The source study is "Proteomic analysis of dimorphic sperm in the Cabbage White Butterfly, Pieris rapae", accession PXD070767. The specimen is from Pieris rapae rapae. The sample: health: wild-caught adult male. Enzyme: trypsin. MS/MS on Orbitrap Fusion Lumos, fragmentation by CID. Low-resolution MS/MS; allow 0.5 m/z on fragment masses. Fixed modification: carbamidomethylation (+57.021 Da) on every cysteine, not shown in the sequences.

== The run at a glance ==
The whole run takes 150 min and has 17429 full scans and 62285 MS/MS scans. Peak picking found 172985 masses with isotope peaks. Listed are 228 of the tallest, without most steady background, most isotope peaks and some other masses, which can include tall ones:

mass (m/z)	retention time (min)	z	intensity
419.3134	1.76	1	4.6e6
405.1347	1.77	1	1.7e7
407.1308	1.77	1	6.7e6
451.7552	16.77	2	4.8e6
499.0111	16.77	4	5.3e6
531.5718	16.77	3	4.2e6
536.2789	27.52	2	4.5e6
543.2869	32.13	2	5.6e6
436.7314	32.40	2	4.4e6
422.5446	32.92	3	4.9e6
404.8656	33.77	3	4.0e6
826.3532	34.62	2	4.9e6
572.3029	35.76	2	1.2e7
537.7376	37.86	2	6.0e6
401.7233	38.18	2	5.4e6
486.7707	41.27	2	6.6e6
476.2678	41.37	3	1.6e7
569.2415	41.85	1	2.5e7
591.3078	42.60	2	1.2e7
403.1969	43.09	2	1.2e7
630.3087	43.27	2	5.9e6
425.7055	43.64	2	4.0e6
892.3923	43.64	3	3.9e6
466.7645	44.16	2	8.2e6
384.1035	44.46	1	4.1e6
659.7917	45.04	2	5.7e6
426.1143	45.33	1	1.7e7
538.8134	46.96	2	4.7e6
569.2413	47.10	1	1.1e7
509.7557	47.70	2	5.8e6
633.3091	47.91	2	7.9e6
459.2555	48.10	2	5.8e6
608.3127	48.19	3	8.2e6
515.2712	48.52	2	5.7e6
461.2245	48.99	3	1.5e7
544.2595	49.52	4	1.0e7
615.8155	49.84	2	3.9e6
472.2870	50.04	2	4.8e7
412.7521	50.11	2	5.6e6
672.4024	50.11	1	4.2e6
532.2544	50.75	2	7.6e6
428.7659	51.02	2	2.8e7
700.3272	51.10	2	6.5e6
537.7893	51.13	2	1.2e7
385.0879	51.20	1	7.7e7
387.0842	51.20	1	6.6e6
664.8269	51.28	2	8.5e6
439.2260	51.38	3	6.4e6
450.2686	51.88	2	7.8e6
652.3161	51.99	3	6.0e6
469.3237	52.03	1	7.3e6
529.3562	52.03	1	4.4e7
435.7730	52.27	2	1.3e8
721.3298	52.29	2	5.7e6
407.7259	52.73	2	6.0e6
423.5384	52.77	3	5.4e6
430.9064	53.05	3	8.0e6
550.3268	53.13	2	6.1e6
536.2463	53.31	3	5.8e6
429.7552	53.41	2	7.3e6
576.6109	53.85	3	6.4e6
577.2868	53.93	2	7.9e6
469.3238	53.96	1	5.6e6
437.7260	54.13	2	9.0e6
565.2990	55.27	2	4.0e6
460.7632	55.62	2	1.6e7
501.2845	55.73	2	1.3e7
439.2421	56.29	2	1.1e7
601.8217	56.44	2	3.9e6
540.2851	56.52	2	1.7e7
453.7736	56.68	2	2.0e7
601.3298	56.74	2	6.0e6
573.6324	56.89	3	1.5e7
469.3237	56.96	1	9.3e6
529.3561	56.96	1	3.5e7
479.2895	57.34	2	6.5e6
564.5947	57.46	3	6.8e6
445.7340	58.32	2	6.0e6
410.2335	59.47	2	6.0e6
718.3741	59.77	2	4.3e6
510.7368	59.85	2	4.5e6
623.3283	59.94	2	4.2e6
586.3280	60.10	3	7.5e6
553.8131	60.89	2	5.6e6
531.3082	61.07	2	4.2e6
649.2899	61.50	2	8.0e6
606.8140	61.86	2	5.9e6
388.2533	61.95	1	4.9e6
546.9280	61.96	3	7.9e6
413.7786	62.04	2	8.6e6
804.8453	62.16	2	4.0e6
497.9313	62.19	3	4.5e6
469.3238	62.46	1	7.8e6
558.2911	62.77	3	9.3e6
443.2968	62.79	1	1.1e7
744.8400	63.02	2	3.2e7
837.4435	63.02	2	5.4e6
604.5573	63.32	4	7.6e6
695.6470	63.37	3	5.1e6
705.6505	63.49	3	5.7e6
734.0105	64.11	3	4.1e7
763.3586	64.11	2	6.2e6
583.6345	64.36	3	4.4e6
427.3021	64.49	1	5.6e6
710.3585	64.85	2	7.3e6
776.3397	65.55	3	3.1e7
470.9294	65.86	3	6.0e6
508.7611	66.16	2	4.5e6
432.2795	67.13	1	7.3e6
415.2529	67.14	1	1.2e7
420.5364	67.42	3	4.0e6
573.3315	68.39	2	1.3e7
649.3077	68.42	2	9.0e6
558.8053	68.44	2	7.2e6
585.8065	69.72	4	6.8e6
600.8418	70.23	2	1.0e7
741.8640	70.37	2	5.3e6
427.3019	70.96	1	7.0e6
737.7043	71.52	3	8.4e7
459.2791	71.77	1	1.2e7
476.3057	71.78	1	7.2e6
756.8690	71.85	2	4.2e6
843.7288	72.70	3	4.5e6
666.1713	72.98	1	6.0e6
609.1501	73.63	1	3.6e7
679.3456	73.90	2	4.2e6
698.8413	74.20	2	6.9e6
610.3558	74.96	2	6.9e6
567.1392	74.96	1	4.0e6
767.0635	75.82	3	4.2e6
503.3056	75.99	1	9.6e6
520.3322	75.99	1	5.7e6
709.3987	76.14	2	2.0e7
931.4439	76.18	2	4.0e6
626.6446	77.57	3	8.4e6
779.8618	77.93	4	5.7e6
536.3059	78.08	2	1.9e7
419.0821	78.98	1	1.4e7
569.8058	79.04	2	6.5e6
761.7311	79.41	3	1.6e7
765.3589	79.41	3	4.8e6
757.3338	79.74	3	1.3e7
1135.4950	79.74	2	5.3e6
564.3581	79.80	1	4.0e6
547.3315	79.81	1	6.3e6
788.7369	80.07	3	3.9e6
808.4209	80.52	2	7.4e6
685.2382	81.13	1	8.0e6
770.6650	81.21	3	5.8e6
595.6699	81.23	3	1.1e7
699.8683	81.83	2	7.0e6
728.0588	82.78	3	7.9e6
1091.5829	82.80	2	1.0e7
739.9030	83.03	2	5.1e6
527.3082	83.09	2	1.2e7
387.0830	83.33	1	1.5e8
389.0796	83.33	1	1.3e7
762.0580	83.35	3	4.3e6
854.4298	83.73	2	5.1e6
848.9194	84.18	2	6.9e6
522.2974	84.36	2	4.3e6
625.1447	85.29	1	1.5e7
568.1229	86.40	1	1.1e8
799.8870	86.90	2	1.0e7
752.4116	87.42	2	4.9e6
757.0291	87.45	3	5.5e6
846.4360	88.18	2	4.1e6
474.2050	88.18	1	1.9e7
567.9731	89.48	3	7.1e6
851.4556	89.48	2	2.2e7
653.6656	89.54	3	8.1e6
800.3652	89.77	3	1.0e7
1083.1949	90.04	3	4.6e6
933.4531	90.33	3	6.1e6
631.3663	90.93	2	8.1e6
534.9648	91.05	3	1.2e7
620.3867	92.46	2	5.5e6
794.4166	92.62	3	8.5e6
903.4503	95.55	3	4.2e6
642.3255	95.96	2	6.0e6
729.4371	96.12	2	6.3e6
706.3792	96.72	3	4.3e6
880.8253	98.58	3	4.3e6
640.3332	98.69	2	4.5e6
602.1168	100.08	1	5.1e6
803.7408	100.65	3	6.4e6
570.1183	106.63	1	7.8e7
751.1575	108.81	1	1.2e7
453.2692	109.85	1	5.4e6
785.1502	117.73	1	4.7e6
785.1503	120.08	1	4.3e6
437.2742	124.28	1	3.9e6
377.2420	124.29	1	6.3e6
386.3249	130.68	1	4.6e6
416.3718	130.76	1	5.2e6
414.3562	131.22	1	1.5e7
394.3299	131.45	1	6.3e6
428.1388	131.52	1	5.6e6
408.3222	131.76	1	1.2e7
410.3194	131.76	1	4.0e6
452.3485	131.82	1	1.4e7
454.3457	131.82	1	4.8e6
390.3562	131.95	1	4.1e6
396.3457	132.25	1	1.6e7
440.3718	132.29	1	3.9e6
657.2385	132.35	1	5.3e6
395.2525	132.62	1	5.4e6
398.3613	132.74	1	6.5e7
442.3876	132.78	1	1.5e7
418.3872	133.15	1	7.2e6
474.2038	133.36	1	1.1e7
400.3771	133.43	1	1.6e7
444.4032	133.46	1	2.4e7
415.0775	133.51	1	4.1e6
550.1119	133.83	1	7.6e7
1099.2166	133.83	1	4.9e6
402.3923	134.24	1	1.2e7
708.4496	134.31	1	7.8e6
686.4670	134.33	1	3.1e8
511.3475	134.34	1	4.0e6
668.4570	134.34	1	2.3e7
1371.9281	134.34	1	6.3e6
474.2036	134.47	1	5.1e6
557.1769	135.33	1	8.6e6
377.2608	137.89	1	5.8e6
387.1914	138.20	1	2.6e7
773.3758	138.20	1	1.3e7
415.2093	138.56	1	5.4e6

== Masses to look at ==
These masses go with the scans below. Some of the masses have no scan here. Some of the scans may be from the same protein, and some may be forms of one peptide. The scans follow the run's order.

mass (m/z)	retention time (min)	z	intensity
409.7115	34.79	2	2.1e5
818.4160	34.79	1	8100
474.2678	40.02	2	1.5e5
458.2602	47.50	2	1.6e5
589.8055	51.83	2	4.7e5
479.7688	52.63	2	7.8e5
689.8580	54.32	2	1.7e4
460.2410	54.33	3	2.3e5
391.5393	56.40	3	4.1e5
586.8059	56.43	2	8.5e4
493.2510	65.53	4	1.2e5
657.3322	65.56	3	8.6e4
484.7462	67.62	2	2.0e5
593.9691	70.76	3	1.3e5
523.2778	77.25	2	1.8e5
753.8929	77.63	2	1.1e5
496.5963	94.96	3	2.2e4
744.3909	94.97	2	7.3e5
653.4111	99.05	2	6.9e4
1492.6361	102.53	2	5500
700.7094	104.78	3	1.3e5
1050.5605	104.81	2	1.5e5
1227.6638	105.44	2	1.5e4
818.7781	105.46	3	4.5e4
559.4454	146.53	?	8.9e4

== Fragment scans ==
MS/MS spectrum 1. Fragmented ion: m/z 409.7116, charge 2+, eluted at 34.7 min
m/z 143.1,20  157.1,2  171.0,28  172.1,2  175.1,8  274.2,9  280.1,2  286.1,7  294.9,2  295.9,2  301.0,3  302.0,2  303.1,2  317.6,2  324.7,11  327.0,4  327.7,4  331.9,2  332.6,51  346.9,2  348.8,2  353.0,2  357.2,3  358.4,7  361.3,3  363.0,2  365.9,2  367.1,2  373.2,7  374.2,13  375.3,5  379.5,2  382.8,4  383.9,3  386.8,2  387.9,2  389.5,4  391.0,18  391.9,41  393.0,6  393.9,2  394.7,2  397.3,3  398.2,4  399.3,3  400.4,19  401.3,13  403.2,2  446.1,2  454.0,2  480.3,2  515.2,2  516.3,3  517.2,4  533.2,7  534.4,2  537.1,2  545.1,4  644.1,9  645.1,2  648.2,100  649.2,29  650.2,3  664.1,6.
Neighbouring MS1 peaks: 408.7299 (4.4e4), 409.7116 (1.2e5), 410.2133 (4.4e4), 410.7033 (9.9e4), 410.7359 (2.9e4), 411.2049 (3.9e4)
Labelled peaks: {"y1": 175.1, "y2": 274.2, "y3": 373.2, "y4": 533.2, "y5": 648.2, "y5^2": 324.7, "y6^2": 374.2, "b2": 171.0, "b3": 286.1, "b4": 446.1, "b5": 545.1, "b6": 644.1, "y4-NH3": 516.3, "a2": 143.1, "a5": 517.2, "prec-H2O^2": 400.4, "y4+i": 534.4, "b6+i": 645.1, "y5+i": 649.2}
Matches:
1) AVDCVVR: highly likely
Protein: Methionine-rich storage protein (PMACD_LOCUS13816, A0A821WXE3, Pieris macdunnoughi)

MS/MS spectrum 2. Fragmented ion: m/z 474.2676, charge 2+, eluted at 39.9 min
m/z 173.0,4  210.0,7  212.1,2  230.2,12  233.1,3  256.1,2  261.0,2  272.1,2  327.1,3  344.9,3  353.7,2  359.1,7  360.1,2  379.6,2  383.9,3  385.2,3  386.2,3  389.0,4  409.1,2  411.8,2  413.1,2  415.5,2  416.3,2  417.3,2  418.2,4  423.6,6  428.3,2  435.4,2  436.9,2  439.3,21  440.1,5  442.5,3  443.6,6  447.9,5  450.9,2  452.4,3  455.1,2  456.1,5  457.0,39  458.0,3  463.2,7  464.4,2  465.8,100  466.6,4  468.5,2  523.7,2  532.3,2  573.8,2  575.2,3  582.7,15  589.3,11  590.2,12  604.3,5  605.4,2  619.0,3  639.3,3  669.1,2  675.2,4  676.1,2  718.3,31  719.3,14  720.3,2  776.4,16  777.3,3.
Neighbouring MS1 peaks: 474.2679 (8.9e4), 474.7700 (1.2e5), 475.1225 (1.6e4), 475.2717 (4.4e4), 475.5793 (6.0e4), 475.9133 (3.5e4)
Labelled peaks: {"y2": 272.1, "y3": 385.2, "y5": 589.3, "y6": 718.3, "b2": 230.2, "b3": 359.1, "b2-H2O": 212.1, "b3+i": 360.1, "y6+i": 719.3}
Matches:
1) TKEGFLPR: highly likely
Protein: Methionine-rich storage protein (PMACD_LOCUS13816, A0A821WXE3, Pieris macdunnoughi)

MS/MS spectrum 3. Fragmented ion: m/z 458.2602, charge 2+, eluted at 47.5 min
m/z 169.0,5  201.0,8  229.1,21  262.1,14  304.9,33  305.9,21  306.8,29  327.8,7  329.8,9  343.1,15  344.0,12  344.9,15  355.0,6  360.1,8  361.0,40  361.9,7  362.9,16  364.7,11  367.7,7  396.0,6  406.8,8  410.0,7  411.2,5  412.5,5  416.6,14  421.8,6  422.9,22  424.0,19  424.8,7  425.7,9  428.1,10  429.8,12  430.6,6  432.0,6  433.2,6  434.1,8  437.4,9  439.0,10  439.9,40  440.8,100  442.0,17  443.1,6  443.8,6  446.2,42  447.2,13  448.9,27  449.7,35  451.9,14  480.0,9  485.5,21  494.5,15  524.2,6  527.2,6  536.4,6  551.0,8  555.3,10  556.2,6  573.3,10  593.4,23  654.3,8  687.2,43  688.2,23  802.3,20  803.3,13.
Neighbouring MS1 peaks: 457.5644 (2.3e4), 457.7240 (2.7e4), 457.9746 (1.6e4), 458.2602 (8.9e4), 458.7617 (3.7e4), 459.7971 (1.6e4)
Labelled peaks: {"y2": 262.1, "y3": 361.0, "y5": 573.3, "y6": 687.2, "y7": 802.3, "b2": 229.1, "b3": 343.1, "b5": 555.3, "b6": 654.3, "a2": 201.0, "a5": 527.2, "y3+i": 361.9, "y6+i": 688.2, "y7+i": 803.3}
Matches:
1) IDNIVVDK: highly likely
Protein: Methionine-rich storage protein (PMACD_LOCUS13816, A0A821WXE3, Pieris macdunnoughi)

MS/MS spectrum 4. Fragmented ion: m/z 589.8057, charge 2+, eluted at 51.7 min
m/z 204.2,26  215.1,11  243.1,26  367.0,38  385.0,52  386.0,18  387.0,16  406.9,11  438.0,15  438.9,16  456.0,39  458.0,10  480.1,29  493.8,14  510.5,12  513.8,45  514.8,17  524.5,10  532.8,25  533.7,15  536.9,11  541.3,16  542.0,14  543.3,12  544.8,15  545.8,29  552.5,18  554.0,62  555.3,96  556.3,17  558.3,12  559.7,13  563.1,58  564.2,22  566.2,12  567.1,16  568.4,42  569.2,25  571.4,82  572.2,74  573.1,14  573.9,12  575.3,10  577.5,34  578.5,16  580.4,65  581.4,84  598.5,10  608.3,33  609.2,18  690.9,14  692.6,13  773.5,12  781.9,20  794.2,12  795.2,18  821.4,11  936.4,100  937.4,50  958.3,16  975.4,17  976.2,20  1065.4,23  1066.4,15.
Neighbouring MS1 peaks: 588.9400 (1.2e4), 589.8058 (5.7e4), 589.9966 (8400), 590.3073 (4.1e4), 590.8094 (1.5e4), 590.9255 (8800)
Labelled peaks: {"y2": 204.2, "y3": 367.0, "y4": 480.1, "y5": 608.3, "y7": 821.4, "y8": 936.4, "y9": 1065.4, "b2": 243.1, "b5": 571.4, "b8": 975.4, "b8-NH3": 958.3, "a2": 215.1, "prec-H2O^2": 580.4, "y5+i": 609.2, "y8+i": 937.4, "y9+i": 1066.4}
Matches:
1) IEDNVQLYGK: almost certain
Protein: Methionine-rich storage protein (PMACD_LOCUS13816, A0A821WXE3, Pieris macdunnoughi)

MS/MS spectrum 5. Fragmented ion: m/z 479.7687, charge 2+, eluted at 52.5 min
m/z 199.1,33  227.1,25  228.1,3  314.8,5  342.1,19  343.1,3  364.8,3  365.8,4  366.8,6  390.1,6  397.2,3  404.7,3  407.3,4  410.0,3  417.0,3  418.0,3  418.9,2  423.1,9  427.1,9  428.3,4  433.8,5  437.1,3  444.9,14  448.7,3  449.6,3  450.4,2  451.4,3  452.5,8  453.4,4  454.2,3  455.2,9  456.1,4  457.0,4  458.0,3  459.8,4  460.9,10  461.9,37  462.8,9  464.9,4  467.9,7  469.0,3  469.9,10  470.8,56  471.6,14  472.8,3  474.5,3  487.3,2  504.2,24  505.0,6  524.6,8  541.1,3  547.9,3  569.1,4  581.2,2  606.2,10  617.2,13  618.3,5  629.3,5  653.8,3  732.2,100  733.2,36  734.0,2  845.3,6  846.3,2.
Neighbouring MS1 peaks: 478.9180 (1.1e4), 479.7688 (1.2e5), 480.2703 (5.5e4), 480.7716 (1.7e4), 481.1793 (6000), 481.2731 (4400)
Labelled peaks: {"y3": 390.1, "y4": 504.2, "y5": 617.2, "y6": 732.2, "y7": 845.3, "y7^2": 423.1, "b2": 227.1, "b3": 342.1, "b4": 455.2, "a2": 199.1, "prec-H2O^2": 470.8, "b4+i": 456.1, "y4+i": 505.0, "y5+i": 618.3, "y6+i": 733.2, "y7+i": 846.3}
Matches:
1) LIDINTNR: almost certain
Protein: Methionine-rich storage protein (PMACD_LOCUS13816, A0A821WXE3, Pieris macdunnoughi)

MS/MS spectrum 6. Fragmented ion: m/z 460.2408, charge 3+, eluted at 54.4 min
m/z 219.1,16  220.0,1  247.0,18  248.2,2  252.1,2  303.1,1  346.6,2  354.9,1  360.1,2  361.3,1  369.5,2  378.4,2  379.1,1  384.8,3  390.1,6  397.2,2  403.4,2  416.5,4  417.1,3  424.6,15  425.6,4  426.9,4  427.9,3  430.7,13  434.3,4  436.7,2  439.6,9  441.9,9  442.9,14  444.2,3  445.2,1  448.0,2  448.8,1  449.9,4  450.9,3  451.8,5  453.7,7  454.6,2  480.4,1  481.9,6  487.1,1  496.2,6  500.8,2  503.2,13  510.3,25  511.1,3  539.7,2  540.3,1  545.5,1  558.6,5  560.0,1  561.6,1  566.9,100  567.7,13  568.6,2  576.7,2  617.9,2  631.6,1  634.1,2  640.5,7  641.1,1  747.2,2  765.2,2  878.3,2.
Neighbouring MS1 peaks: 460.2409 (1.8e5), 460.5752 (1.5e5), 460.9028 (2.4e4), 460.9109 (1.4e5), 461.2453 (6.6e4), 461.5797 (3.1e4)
Labelled peaks: {"y8^2": 481.9, "y9^2": 510.3, "y10^2": 566.9, "y11^2": 640.5, "b2": 247.0, "b4": 417.1, "a2": 219.1, "y7-H2O^2 or y7-NH3^2": 424.6}
Matches:
1) VFLGPKEDNFGR: highly likely
Protein: Methionine-rich storage protein (PMACD_LOCUS13816, A0A821WXE3, Pieris macdunnoughi)

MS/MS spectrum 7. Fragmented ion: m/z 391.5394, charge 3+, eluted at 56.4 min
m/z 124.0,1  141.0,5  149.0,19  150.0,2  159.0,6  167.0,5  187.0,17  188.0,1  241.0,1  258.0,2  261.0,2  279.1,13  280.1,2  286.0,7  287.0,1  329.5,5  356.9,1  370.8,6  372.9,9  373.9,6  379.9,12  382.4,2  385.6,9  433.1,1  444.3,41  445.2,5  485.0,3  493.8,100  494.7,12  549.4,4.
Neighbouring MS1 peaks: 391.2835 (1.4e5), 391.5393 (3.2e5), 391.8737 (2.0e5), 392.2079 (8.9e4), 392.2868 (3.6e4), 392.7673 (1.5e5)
Labelled peaks: {"y6^2": 370.8, "y7^2": 444.3, "y8^2": 493.8, "y9^3": 372.9, "b2": 187.0, "b3": 286.0, "y8-H2O^2": 485.0, "y9-H2O^2": 549.4, "a2": 159.0, "prec-H2O^3": 385.6}
Matches:
1) GEVFTLHVDR: highly likely
Protein: Methionine-rich storage protein (PMACD_LOCUS13816, A0A821WXE3, Pieris macdunnoughi)

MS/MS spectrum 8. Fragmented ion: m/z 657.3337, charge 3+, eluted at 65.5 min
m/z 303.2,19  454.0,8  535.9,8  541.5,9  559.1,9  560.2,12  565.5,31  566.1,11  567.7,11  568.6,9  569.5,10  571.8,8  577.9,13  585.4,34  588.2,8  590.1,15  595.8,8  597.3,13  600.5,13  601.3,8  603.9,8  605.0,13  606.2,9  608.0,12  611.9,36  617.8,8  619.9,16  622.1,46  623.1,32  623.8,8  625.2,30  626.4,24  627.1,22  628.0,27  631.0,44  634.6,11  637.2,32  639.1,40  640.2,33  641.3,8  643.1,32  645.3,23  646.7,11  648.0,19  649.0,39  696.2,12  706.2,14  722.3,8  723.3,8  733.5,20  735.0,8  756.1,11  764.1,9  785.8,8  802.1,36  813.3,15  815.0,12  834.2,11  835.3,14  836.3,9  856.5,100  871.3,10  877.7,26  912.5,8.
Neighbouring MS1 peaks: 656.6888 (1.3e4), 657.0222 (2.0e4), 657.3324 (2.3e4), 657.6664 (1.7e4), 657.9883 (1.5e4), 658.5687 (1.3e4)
Labelled peaks: {"y2": 303.2, "y4": 565.5, "y7^2": 454.0, "y10^2": 625.2, "y12^2": 756.1, "y14^2": 877.7, "y14^3": 585.4, "b6": 722.3, "b7": 835.3, "b7+i": 836.3}
Matches:
1) TDKDVYIIDENVFDKR: almost certain
Protein: Methionine-rich storage protein (PMACD_LOCUS13816, A0A821WXE3, Pieris macdunnoughi)

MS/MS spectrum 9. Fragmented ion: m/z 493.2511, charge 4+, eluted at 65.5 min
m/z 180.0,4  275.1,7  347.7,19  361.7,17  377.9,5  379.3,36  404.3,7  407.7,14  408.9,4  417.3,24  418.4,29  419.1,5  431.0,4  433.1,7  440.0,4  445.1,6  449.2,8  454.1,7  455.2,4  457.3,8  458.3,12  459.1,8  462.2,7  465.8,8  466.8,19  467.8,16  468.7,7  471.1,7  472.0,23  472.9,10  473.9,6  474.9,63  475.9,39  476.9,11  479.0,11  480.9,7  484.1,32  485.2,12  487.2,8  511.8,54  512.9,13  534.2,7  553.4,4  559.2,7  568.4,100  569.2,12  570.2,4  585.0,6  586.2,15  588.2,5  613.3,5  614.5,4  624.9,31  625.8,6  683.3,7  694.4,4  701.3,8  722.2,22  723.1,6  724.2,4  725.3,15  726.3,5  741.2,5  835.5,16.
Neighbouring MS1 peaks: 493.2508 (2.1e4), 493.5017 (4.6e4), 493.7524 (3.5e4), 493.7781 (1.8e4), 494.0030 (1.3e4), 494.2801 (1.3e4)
The same neutral mass as scan 8, at another charge and at about the same time. Recurring here: that scan's b6, b7 and y10^2.
Labelled peaks: {"y3": 418.4, "y8^2": 511.8, "y9^2": 568.4, "y9^3": 379.3, "y10^2": 624.9, "y10^3": 417.3, "b6": 722.2, "b6^2": 361.7, "b7": 835.5, "b8^2": 474.9, "b6+i": 723.1}
Matches:
1) TDKDVYIIDENVFDKR: highly likely
Protein: Methionine-rich storage protein (PMACD_LOCUS13816, A0A821WXE3, Pieris macdunnoughi)

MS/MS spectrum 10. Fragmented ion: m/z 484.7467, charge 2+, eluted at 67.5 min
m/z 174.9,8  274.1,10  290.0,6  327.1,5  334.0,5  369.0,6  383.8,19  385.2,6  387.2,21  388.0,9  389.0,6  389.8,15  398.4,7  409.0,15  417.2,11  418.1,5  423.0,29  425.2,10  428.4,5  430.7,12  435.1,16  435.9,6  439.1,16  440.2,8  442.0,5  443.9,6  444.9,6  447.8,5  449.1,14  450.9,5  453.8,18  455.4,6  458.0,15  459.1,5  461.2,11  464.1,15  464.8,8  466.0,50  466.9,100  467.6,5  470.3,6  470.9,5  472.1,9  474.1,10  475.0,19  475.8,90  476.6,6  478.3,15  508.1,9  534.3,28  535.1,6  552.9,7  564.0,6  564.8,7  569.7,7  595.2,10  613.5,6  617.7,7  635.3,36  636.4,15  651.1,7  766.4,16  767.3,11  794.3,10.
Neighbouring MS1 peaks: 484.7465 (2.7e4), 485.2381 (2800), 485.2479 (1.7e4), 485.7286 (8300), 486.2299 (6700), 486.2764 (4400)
Labelled peaks: {"y2": 274.1, "y3": 387.2, "y4": 534.3, "y5": 635.3, "y6": 766.4, "y6^2": 383.8, "b3": 334.0, "b4": 435.1, "b7": 794.3, "prec-H2O^2": 475.8, "b4+i": 435.9, "y4+i": 535.1, "y5+i": 636.4}
Matches:
1) SDMTFLVR: almost certain
Protein: Methionine-rich storage protein (PMACD_LOCUS13816, A0A821WXE3, Pieris macdunnoughi)

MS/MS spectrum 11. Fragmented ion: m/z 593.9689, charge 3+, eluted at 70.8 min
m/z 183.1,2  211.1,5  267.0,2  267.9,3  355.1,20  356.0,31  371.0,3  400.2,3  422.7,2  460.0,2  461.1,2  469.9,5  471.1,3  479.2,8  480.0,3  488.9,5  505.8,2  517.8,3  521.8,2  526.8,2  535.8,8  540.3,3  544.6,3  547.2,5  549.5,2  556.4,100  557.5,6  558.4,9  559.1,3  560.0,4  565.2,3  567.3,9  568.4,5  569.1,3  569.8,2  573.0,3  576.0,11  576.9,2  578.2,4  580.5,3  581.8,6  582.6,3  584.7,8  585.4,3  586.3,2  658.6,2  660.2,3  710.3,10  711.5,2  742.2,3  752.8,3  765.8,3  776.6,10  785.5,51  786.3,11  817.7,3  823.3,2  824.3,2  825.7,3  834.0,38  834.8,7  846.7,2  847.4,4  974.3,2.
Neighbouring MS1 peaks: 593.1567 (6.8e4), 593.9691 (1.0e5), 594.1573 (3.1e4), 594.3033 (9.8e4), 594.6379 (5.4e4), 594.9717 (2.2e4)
Labelled peaks: {"y4": 400.2, "y5": 547.2, "y6": 710.3, "y6^2": 356.0, "y13^2": 785.5, "y14^2": 834.0, "y14^3": 556.4, "b2": 211.1, "b8^2": 479.2, "b9^2": 535.8, "y13-H2O^2": 776.6, "a2": 183.1, "y6+i": 711.5}
Matches:
1) LPSYTHEELYFPGVK: almost certain
Protein: Methionine-rich storage protein (PMACD_LOCUS13816, A0A821WXE3, Pieris macdunnoughi)

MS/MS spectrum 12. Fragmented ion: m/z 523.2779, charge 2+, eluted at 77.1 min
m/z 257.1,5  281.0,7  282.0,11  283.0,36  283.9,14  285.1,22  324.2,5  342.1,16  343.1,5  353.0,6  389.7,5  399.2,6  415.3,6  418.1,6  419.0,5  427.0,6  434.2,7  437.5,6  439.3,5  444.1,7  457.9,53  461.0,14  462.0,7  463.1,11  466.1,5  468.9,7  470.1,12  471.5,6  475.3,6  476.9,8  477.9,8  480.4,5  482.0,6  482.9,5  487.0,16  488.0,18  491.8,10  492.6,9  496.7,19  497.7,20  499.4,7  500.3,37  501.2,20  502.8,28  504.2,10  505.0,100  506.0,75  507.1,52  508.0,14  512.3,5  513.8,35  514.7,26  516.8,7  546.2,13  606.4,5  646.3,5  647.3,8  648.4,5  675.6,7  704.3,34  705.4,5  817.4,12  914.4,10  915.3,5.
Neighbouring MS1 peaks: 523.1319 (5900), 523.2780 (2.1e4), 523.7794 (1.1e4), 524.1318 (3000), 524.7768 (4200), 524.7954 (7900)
Labelled peaks: {"y4": 500.3, "y5": 647.3, "y6": 704.3, "y7": 817.4, "y8": 914.4, "y8^2": 457.9, "b3": 342.1, "b4": 399.2, "b5": 546.2, "prec-H2O^2": 513.8, "y6+i": 705.4, "y8+i": 915.3}
Matches:
1) MPLGFPLDR: almost certain
Protein: Methionine-rich storage protein (PMACD_LOCUS13816, A0A821WXE3, Pieris macdunnoughi)

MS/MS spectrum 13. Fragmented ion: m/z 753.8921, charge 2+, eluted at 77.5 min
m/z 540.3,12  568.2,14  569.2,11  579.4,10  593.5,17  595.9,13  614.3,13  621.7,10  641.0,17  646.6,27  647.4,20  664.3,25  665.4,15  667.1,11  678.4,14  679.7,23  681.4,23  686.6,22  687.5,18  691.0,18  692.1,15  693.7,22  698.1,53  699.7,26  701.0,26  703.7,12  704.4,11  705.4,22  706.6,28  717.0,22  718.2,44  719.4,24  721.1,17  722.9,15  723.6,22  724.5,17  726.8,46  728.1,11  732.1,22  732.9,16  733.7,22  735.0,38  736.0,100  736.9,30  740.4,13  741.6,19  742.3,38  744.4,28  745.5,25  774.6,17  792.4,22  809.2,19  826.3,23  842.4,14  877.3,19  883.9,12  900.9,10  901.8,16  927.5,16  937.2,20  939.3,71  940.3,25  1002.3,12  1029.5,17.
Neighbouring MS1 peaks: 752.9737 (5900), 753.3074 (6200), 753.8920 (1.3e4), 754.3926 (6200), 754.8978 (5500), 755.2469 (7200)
Labelled peaks: {"y5": 698.1, "y6": 826.3, "y7": 939.3, "b5": 568.2, "b6": 681.4, "b6-NH3": 664.3, "b7-NH3": 792.4, "a5": 540.3, "y7+i": 940.3}
Matches:
1) LLNNILQPCMYK: highly likely
Protein: Methionine-rich storage protein (PMACD_LOCUS13816, A0A821WXE3, Pieris macdunnoughi)

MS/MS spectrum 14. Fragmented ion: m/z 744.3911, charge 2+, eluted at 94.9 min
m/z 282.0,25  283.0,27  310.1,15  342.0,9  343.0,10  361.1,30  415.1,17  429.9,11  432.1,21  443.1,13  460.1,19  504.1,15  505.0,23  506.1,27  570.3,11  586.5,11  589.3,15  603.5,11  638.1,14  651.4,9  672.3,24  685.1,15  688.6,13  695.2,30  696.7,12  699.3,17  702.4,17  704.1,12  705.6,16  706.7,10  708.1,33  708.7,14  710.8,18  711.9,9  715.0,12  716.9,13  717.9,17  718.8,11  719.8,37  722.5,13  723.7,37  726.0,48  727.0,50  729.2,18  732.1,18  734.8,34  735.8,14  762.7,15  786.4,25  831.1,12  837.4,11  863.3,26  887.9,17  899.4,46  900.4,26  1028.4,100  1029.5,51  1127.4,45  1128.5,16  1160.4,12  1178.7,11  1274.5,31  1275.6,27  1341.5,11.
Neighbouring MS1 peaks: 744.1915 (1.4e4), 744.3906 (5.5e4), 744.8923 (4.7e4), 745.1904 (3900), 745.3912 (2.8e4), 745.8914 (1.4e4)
Labelled peaks: {"y2": 310.1, "y4": 570.3, "y6": 786.4, "y7": 899.4, "y8": 1028.4, "y9": 1127.4, "y10": 1274.5, "y11^2": 695.2, "b3": 361.1, "b4": 460.1, "b5": 589.3, "b6": 702.4, "b11": 1341.5, "b3-H2O": 343.0, "b4-NH3": 443.1, "b10-H2O": 1160.4, "a4": 432.1, "y8+i": 1029.5, "y9+i": 1128.5, "y10+i": 1275.6}
Matches:
1) VNFVELDTFLYK: almost certain
Protein: Methionine-rich storage protein (PMACD_LOCUS13816, A0A821WXE3, Pieris macdunnoughi)

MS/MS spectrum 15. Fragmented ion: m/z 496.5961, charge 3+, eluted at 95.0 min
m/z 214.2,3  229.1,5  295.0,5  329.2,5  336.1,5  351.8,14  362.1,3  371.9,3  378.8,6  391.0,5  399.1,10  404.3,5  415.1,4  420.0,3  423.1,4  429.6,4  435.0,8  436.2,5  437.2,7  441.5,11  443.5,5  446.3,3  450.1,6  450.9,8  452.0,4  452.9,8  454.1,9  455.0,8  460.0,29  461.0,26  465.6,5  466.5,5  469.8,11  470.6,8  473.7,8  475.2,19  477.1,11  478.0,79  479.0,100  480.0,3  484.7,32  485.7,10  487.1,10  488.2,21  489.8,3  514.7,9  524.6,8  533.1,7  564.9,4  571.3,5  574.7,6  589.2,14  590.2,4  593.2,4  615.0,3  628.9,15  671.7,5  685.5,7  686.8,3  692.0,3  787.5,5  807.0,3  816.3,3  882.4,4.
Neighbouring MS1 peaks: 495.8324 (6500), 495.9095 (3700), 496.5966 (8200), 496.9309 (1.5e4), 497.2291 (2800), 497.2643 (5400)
Labelled peaks: {"y8^2": 514.7, "b2": 214.2, "b5": 589.2, "b6^2": 351.8, "b8^2": 460.0, "y10-H2O^2": 628.9, "b5-H2O": 571.3, "b5+i": 590.2}
Matches:
1) VNFVELDTFLYK: highly likely
Protein: Methionine-rich storage protein (PMACD_LOCUS13816, A0A821WXE3, Pieris macdunnoughi)

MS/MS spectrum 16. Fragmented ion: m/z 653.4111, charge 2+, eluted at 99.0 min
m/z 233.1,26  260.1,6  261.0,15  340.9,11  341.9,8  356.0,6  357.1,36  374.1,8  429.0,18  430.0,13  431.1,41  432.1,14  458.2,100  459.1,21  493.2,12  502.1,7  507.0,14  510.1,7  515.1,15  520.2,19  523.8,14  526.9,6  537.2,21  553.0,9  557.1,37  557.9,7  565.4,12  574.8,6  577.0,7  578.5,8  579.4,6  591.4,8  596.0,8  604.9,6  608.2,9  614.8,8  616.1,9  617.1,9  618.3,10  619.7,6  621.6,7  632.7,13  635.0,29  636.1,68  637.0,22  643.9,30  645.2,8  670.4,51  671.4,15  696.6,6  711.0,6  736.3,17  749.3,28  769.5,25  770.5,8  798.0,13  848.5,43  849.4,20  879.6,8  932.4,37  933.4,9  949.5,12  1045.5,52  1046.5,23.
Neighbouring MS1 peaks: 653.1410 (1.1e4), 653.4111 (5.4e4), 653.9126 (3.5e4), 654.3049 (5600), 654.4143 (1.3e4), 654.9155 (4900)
Labelled peaks: {"y2": 260.1, "y3": 357.1, "y4": 458.2, "y5": 557.1, "y6": 670.4, "y7": 769.5, "y8": 932.4, "y9": 1045.5, "b2": 261.0, "b3": 374.1, "b4": 537.2, "b5": 636.1, "b6": 749.3, "b7": 848.5, "b8": 949.5, "b5-H2O": 618.3, "a2": 233.1, "y4+i": 459.1, "b5+i": 637.0, "y6+i": 671.4, "y7+i": 770.5, "b7+i": 849.4, "y8+i": 933.4}
Matches:
1) FLLYVIVTPLK: almost certain
Protein: Methionine-rich storage protein (PMACD_LOCUS13816, A0A821WXE3, Pieris macdunnoughi)

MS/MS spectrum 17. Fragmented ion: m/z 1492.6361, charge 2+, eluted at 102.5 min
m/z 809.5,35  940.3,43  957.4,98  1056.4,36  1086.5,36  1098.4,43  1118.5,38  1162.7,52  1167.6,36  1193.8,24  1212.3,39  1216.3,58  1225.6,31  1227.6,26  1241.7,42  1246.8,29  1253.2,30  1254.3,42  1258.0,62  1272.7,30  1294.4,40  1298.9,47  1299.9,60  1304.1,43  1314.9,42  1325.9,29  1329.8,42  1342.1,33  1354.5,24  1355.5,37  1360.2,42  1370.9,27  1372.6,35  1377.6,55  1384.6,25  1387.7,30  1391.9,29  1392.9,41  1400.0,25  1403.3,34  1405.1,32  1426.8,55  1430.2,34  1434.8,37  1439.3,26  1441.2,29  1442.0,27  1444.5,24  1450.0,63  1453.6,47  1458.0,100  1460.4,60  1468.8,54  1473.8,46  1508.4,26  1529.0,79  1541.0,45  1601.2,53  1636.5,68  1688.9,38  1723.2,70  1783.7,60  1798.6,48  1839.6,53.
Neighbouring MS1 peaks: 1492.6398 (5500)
Labelled peaks: no assignments
Matches: no peptide assigned

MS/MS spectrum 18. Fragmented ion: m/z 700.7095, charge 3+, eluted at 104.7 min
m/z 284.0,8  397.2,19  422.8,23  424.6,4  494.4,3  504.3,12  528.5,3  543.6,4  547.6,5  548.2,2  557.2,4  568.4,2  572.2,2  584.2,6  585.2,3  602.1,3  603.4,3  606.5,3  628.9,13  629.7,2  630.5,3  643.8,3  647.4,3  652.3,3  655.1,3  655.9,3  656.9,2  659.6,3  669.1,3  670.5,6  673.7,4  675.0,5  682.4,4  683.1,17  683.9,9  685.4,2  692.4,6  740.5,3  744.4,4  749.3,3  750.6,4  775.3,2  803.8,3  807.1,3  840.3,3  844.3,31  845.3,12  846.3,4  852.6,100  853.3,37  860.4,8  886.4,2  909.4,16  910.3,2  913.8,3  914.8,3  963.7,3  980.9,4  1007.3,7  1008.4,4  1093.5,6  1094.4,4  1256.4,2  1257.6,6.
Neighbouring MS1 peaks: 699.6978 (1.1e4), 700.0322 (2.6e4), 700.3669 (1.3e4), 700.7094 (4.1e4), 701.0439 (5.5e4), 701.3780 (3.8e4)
Labelled peaks: {"y4": 584.2, "y6": 844.3, "y6^2": 422.8, "y7": 1007.3, "y7^2": 504.3, "y12^2": 803.8, "y13^2": 852.6, "y14^2": 909.4, "b3": 284.0, "b4": 397.2, "b10": 1093.5, "b11^2": 628.9, "b14^2": 840.3, "b15^2": 913.8, "y6+i": 845.3, "y7+i": 1008.4, "b10+i": 1094.4}
Matches:
1) GIILPPPYEIYPYYFVR: highly likely
Protein: Methionine-rich storage protein (PMACD_LOCUS13816, A0A821WXE3, Pieris macdunnoughi)

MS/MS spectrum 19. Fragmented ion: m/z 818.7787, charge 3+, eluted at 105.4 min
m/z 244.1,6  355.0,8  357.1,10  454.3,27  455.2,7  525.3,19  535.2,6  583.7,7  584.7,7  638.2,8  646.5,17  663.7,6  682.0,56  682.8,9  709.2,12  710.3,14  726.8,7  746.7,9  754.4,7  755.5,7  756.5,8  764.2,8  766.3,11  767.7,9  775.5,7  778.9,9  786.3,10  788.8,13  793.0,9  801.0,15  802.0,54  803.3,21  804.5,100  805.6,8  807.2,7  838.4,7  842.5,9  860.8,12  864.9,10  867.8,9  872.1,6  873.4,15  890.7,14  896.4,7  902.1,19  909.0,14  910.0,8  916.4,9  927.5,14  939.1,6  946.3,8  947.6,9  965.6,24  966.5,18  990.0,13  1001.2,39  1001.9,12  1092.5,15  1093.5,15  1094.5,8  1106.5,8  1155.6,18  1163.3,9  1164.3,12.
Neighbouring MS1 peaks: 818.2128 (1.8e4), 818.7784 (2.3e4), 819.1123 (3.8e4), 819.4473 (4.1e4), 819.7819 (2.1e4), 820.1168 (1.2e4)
Labelled peaks: {"y2": 244.1, "y3": 357.1, "y4": 454.3, "y5": 525.3, "y8": 838.4, "y9": 966.5, "y12^2": 646.5, "y13^2": 682.0, "y14^2": 755.5, "b10": 1092.5, "b16^2": 873.4, "b18^2": 965.6, "b19^2": 1001.2, "b21^2": 1106.5, "b9-H2O": 927.5, "a8": 804.5, "y4+i": 455.2}
Matches:
1) SLYLSGNPLFAPDLQEALAPLPK: almost certain
Protein: LRRCT domain-containing protein (PIBRA_LOCUS1740, A0A9P0T1F8, Pieris brassicae)

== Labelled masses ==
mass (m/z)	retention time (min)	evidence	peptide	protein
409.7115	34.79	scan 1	AVDCVVR	Methionine-rich storage protein (A0A821WXE3)
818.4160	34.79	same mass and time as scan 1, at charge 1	AVDCVVR	Methionine-rich storage protein (A0A821WXE3)
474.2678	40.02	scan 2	TKEGFLPR	Methionine-rich storage protein (A0A821WXE3)
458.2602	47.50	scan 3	IDNIVVDK	Methionine-rich storage protein (A0A821WXE3)
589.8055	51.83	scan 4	IEDNVQLYGK	Methionine-rich storage protein (A0A821WXE3)
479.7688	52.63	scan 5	LIDINTNR	Methionine-rich storage protein (A0A821WXE3)
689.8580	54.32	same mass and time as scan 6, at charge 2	VFLGPKEDNFGR	Methionine-rich storage protein (A0A821WXE3)
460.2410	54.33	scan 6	VFLGPKEDNFGR	Methionine-rich storage protein (A0A821WXE3)
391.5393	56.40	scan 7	GEVFTLHVDR	Methionine-rich storage protein (A0A821WXE3)
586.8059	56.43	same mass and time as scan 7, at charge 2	GEVFTLHVDR	Methionine-rich storage protein (A0A821WXE3)
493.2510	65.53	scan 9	TDKDVYIIDENVFDKR	Methionine-rich storage protein (A0A821WXE3)
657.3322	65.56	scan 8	TDKDVYIIDENVFDKR	Methionine-rich storage protein (A0A821WXE3)
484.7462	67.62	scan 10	SDMTFLVR	Methionine-rich storage protein (A0A821WXE3)
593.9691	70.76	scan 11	LPSYTHEELYFPGVK	Methionine-rich storage protein (A0A821WXE3)
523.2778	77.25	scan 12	MPLGFPLDR	Methionine-rich storage protein (A0A821WXE3)
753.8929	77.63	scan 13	LLNNILQPCMYK	Methionine-rich storage protein (A0A821WXE3)
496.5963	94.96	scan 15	VNFVELDTFLYK	Methionine-rich storage protein (A0A821WXE3)
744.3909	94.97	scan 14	VNFVELDTFLYK	Methionine-rich storage protein (A0A821WXE3)
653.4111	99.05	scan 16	FLLYVIVTPLK	Methionine-rich storage protein (A0A821WXE3)
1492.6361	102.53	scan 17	not assigned	-
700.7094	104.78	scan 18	GIILPPPYEIYPYYFVR	Methionine-rich storage protein (A0A821WXE3)
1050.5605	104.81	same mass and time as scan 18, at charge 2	GIILPPPYEIYPYYFVR	Methionine-rich storage protein (A0A821WXE3)
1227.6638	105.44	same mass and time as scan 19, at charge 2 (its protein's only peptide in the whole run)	SLYLSGNPLFAPDLQEALAPLPK	LRRCT domain-containing protein (A0A9P0T1F8) (rests on one peptide)
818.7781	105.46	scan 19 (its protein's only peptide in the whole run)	SLYLSGNPLFAPDLQEALAPLPK	LRRCT domain-containing protein (A0A9P0T1F8) (rests on one peptide)
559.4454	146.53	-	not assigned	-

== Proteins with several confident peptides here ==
- Scans 1, 2, 3, 4, 5, 6, 7, 8, 9, 10, 11, 12, 13, 14, 15, 16 and 18: 15 peptides of Methionine-rich storage protein (PMACD_LOCUS13816, A0A821WXE3, Pieris macdunnoughi). These scans cover residues 40-51, 62-71, 82-99, 152-168, 198-213, 445-467, 495-502, 522-560, 629-639 and 669-677 of its 747 residues.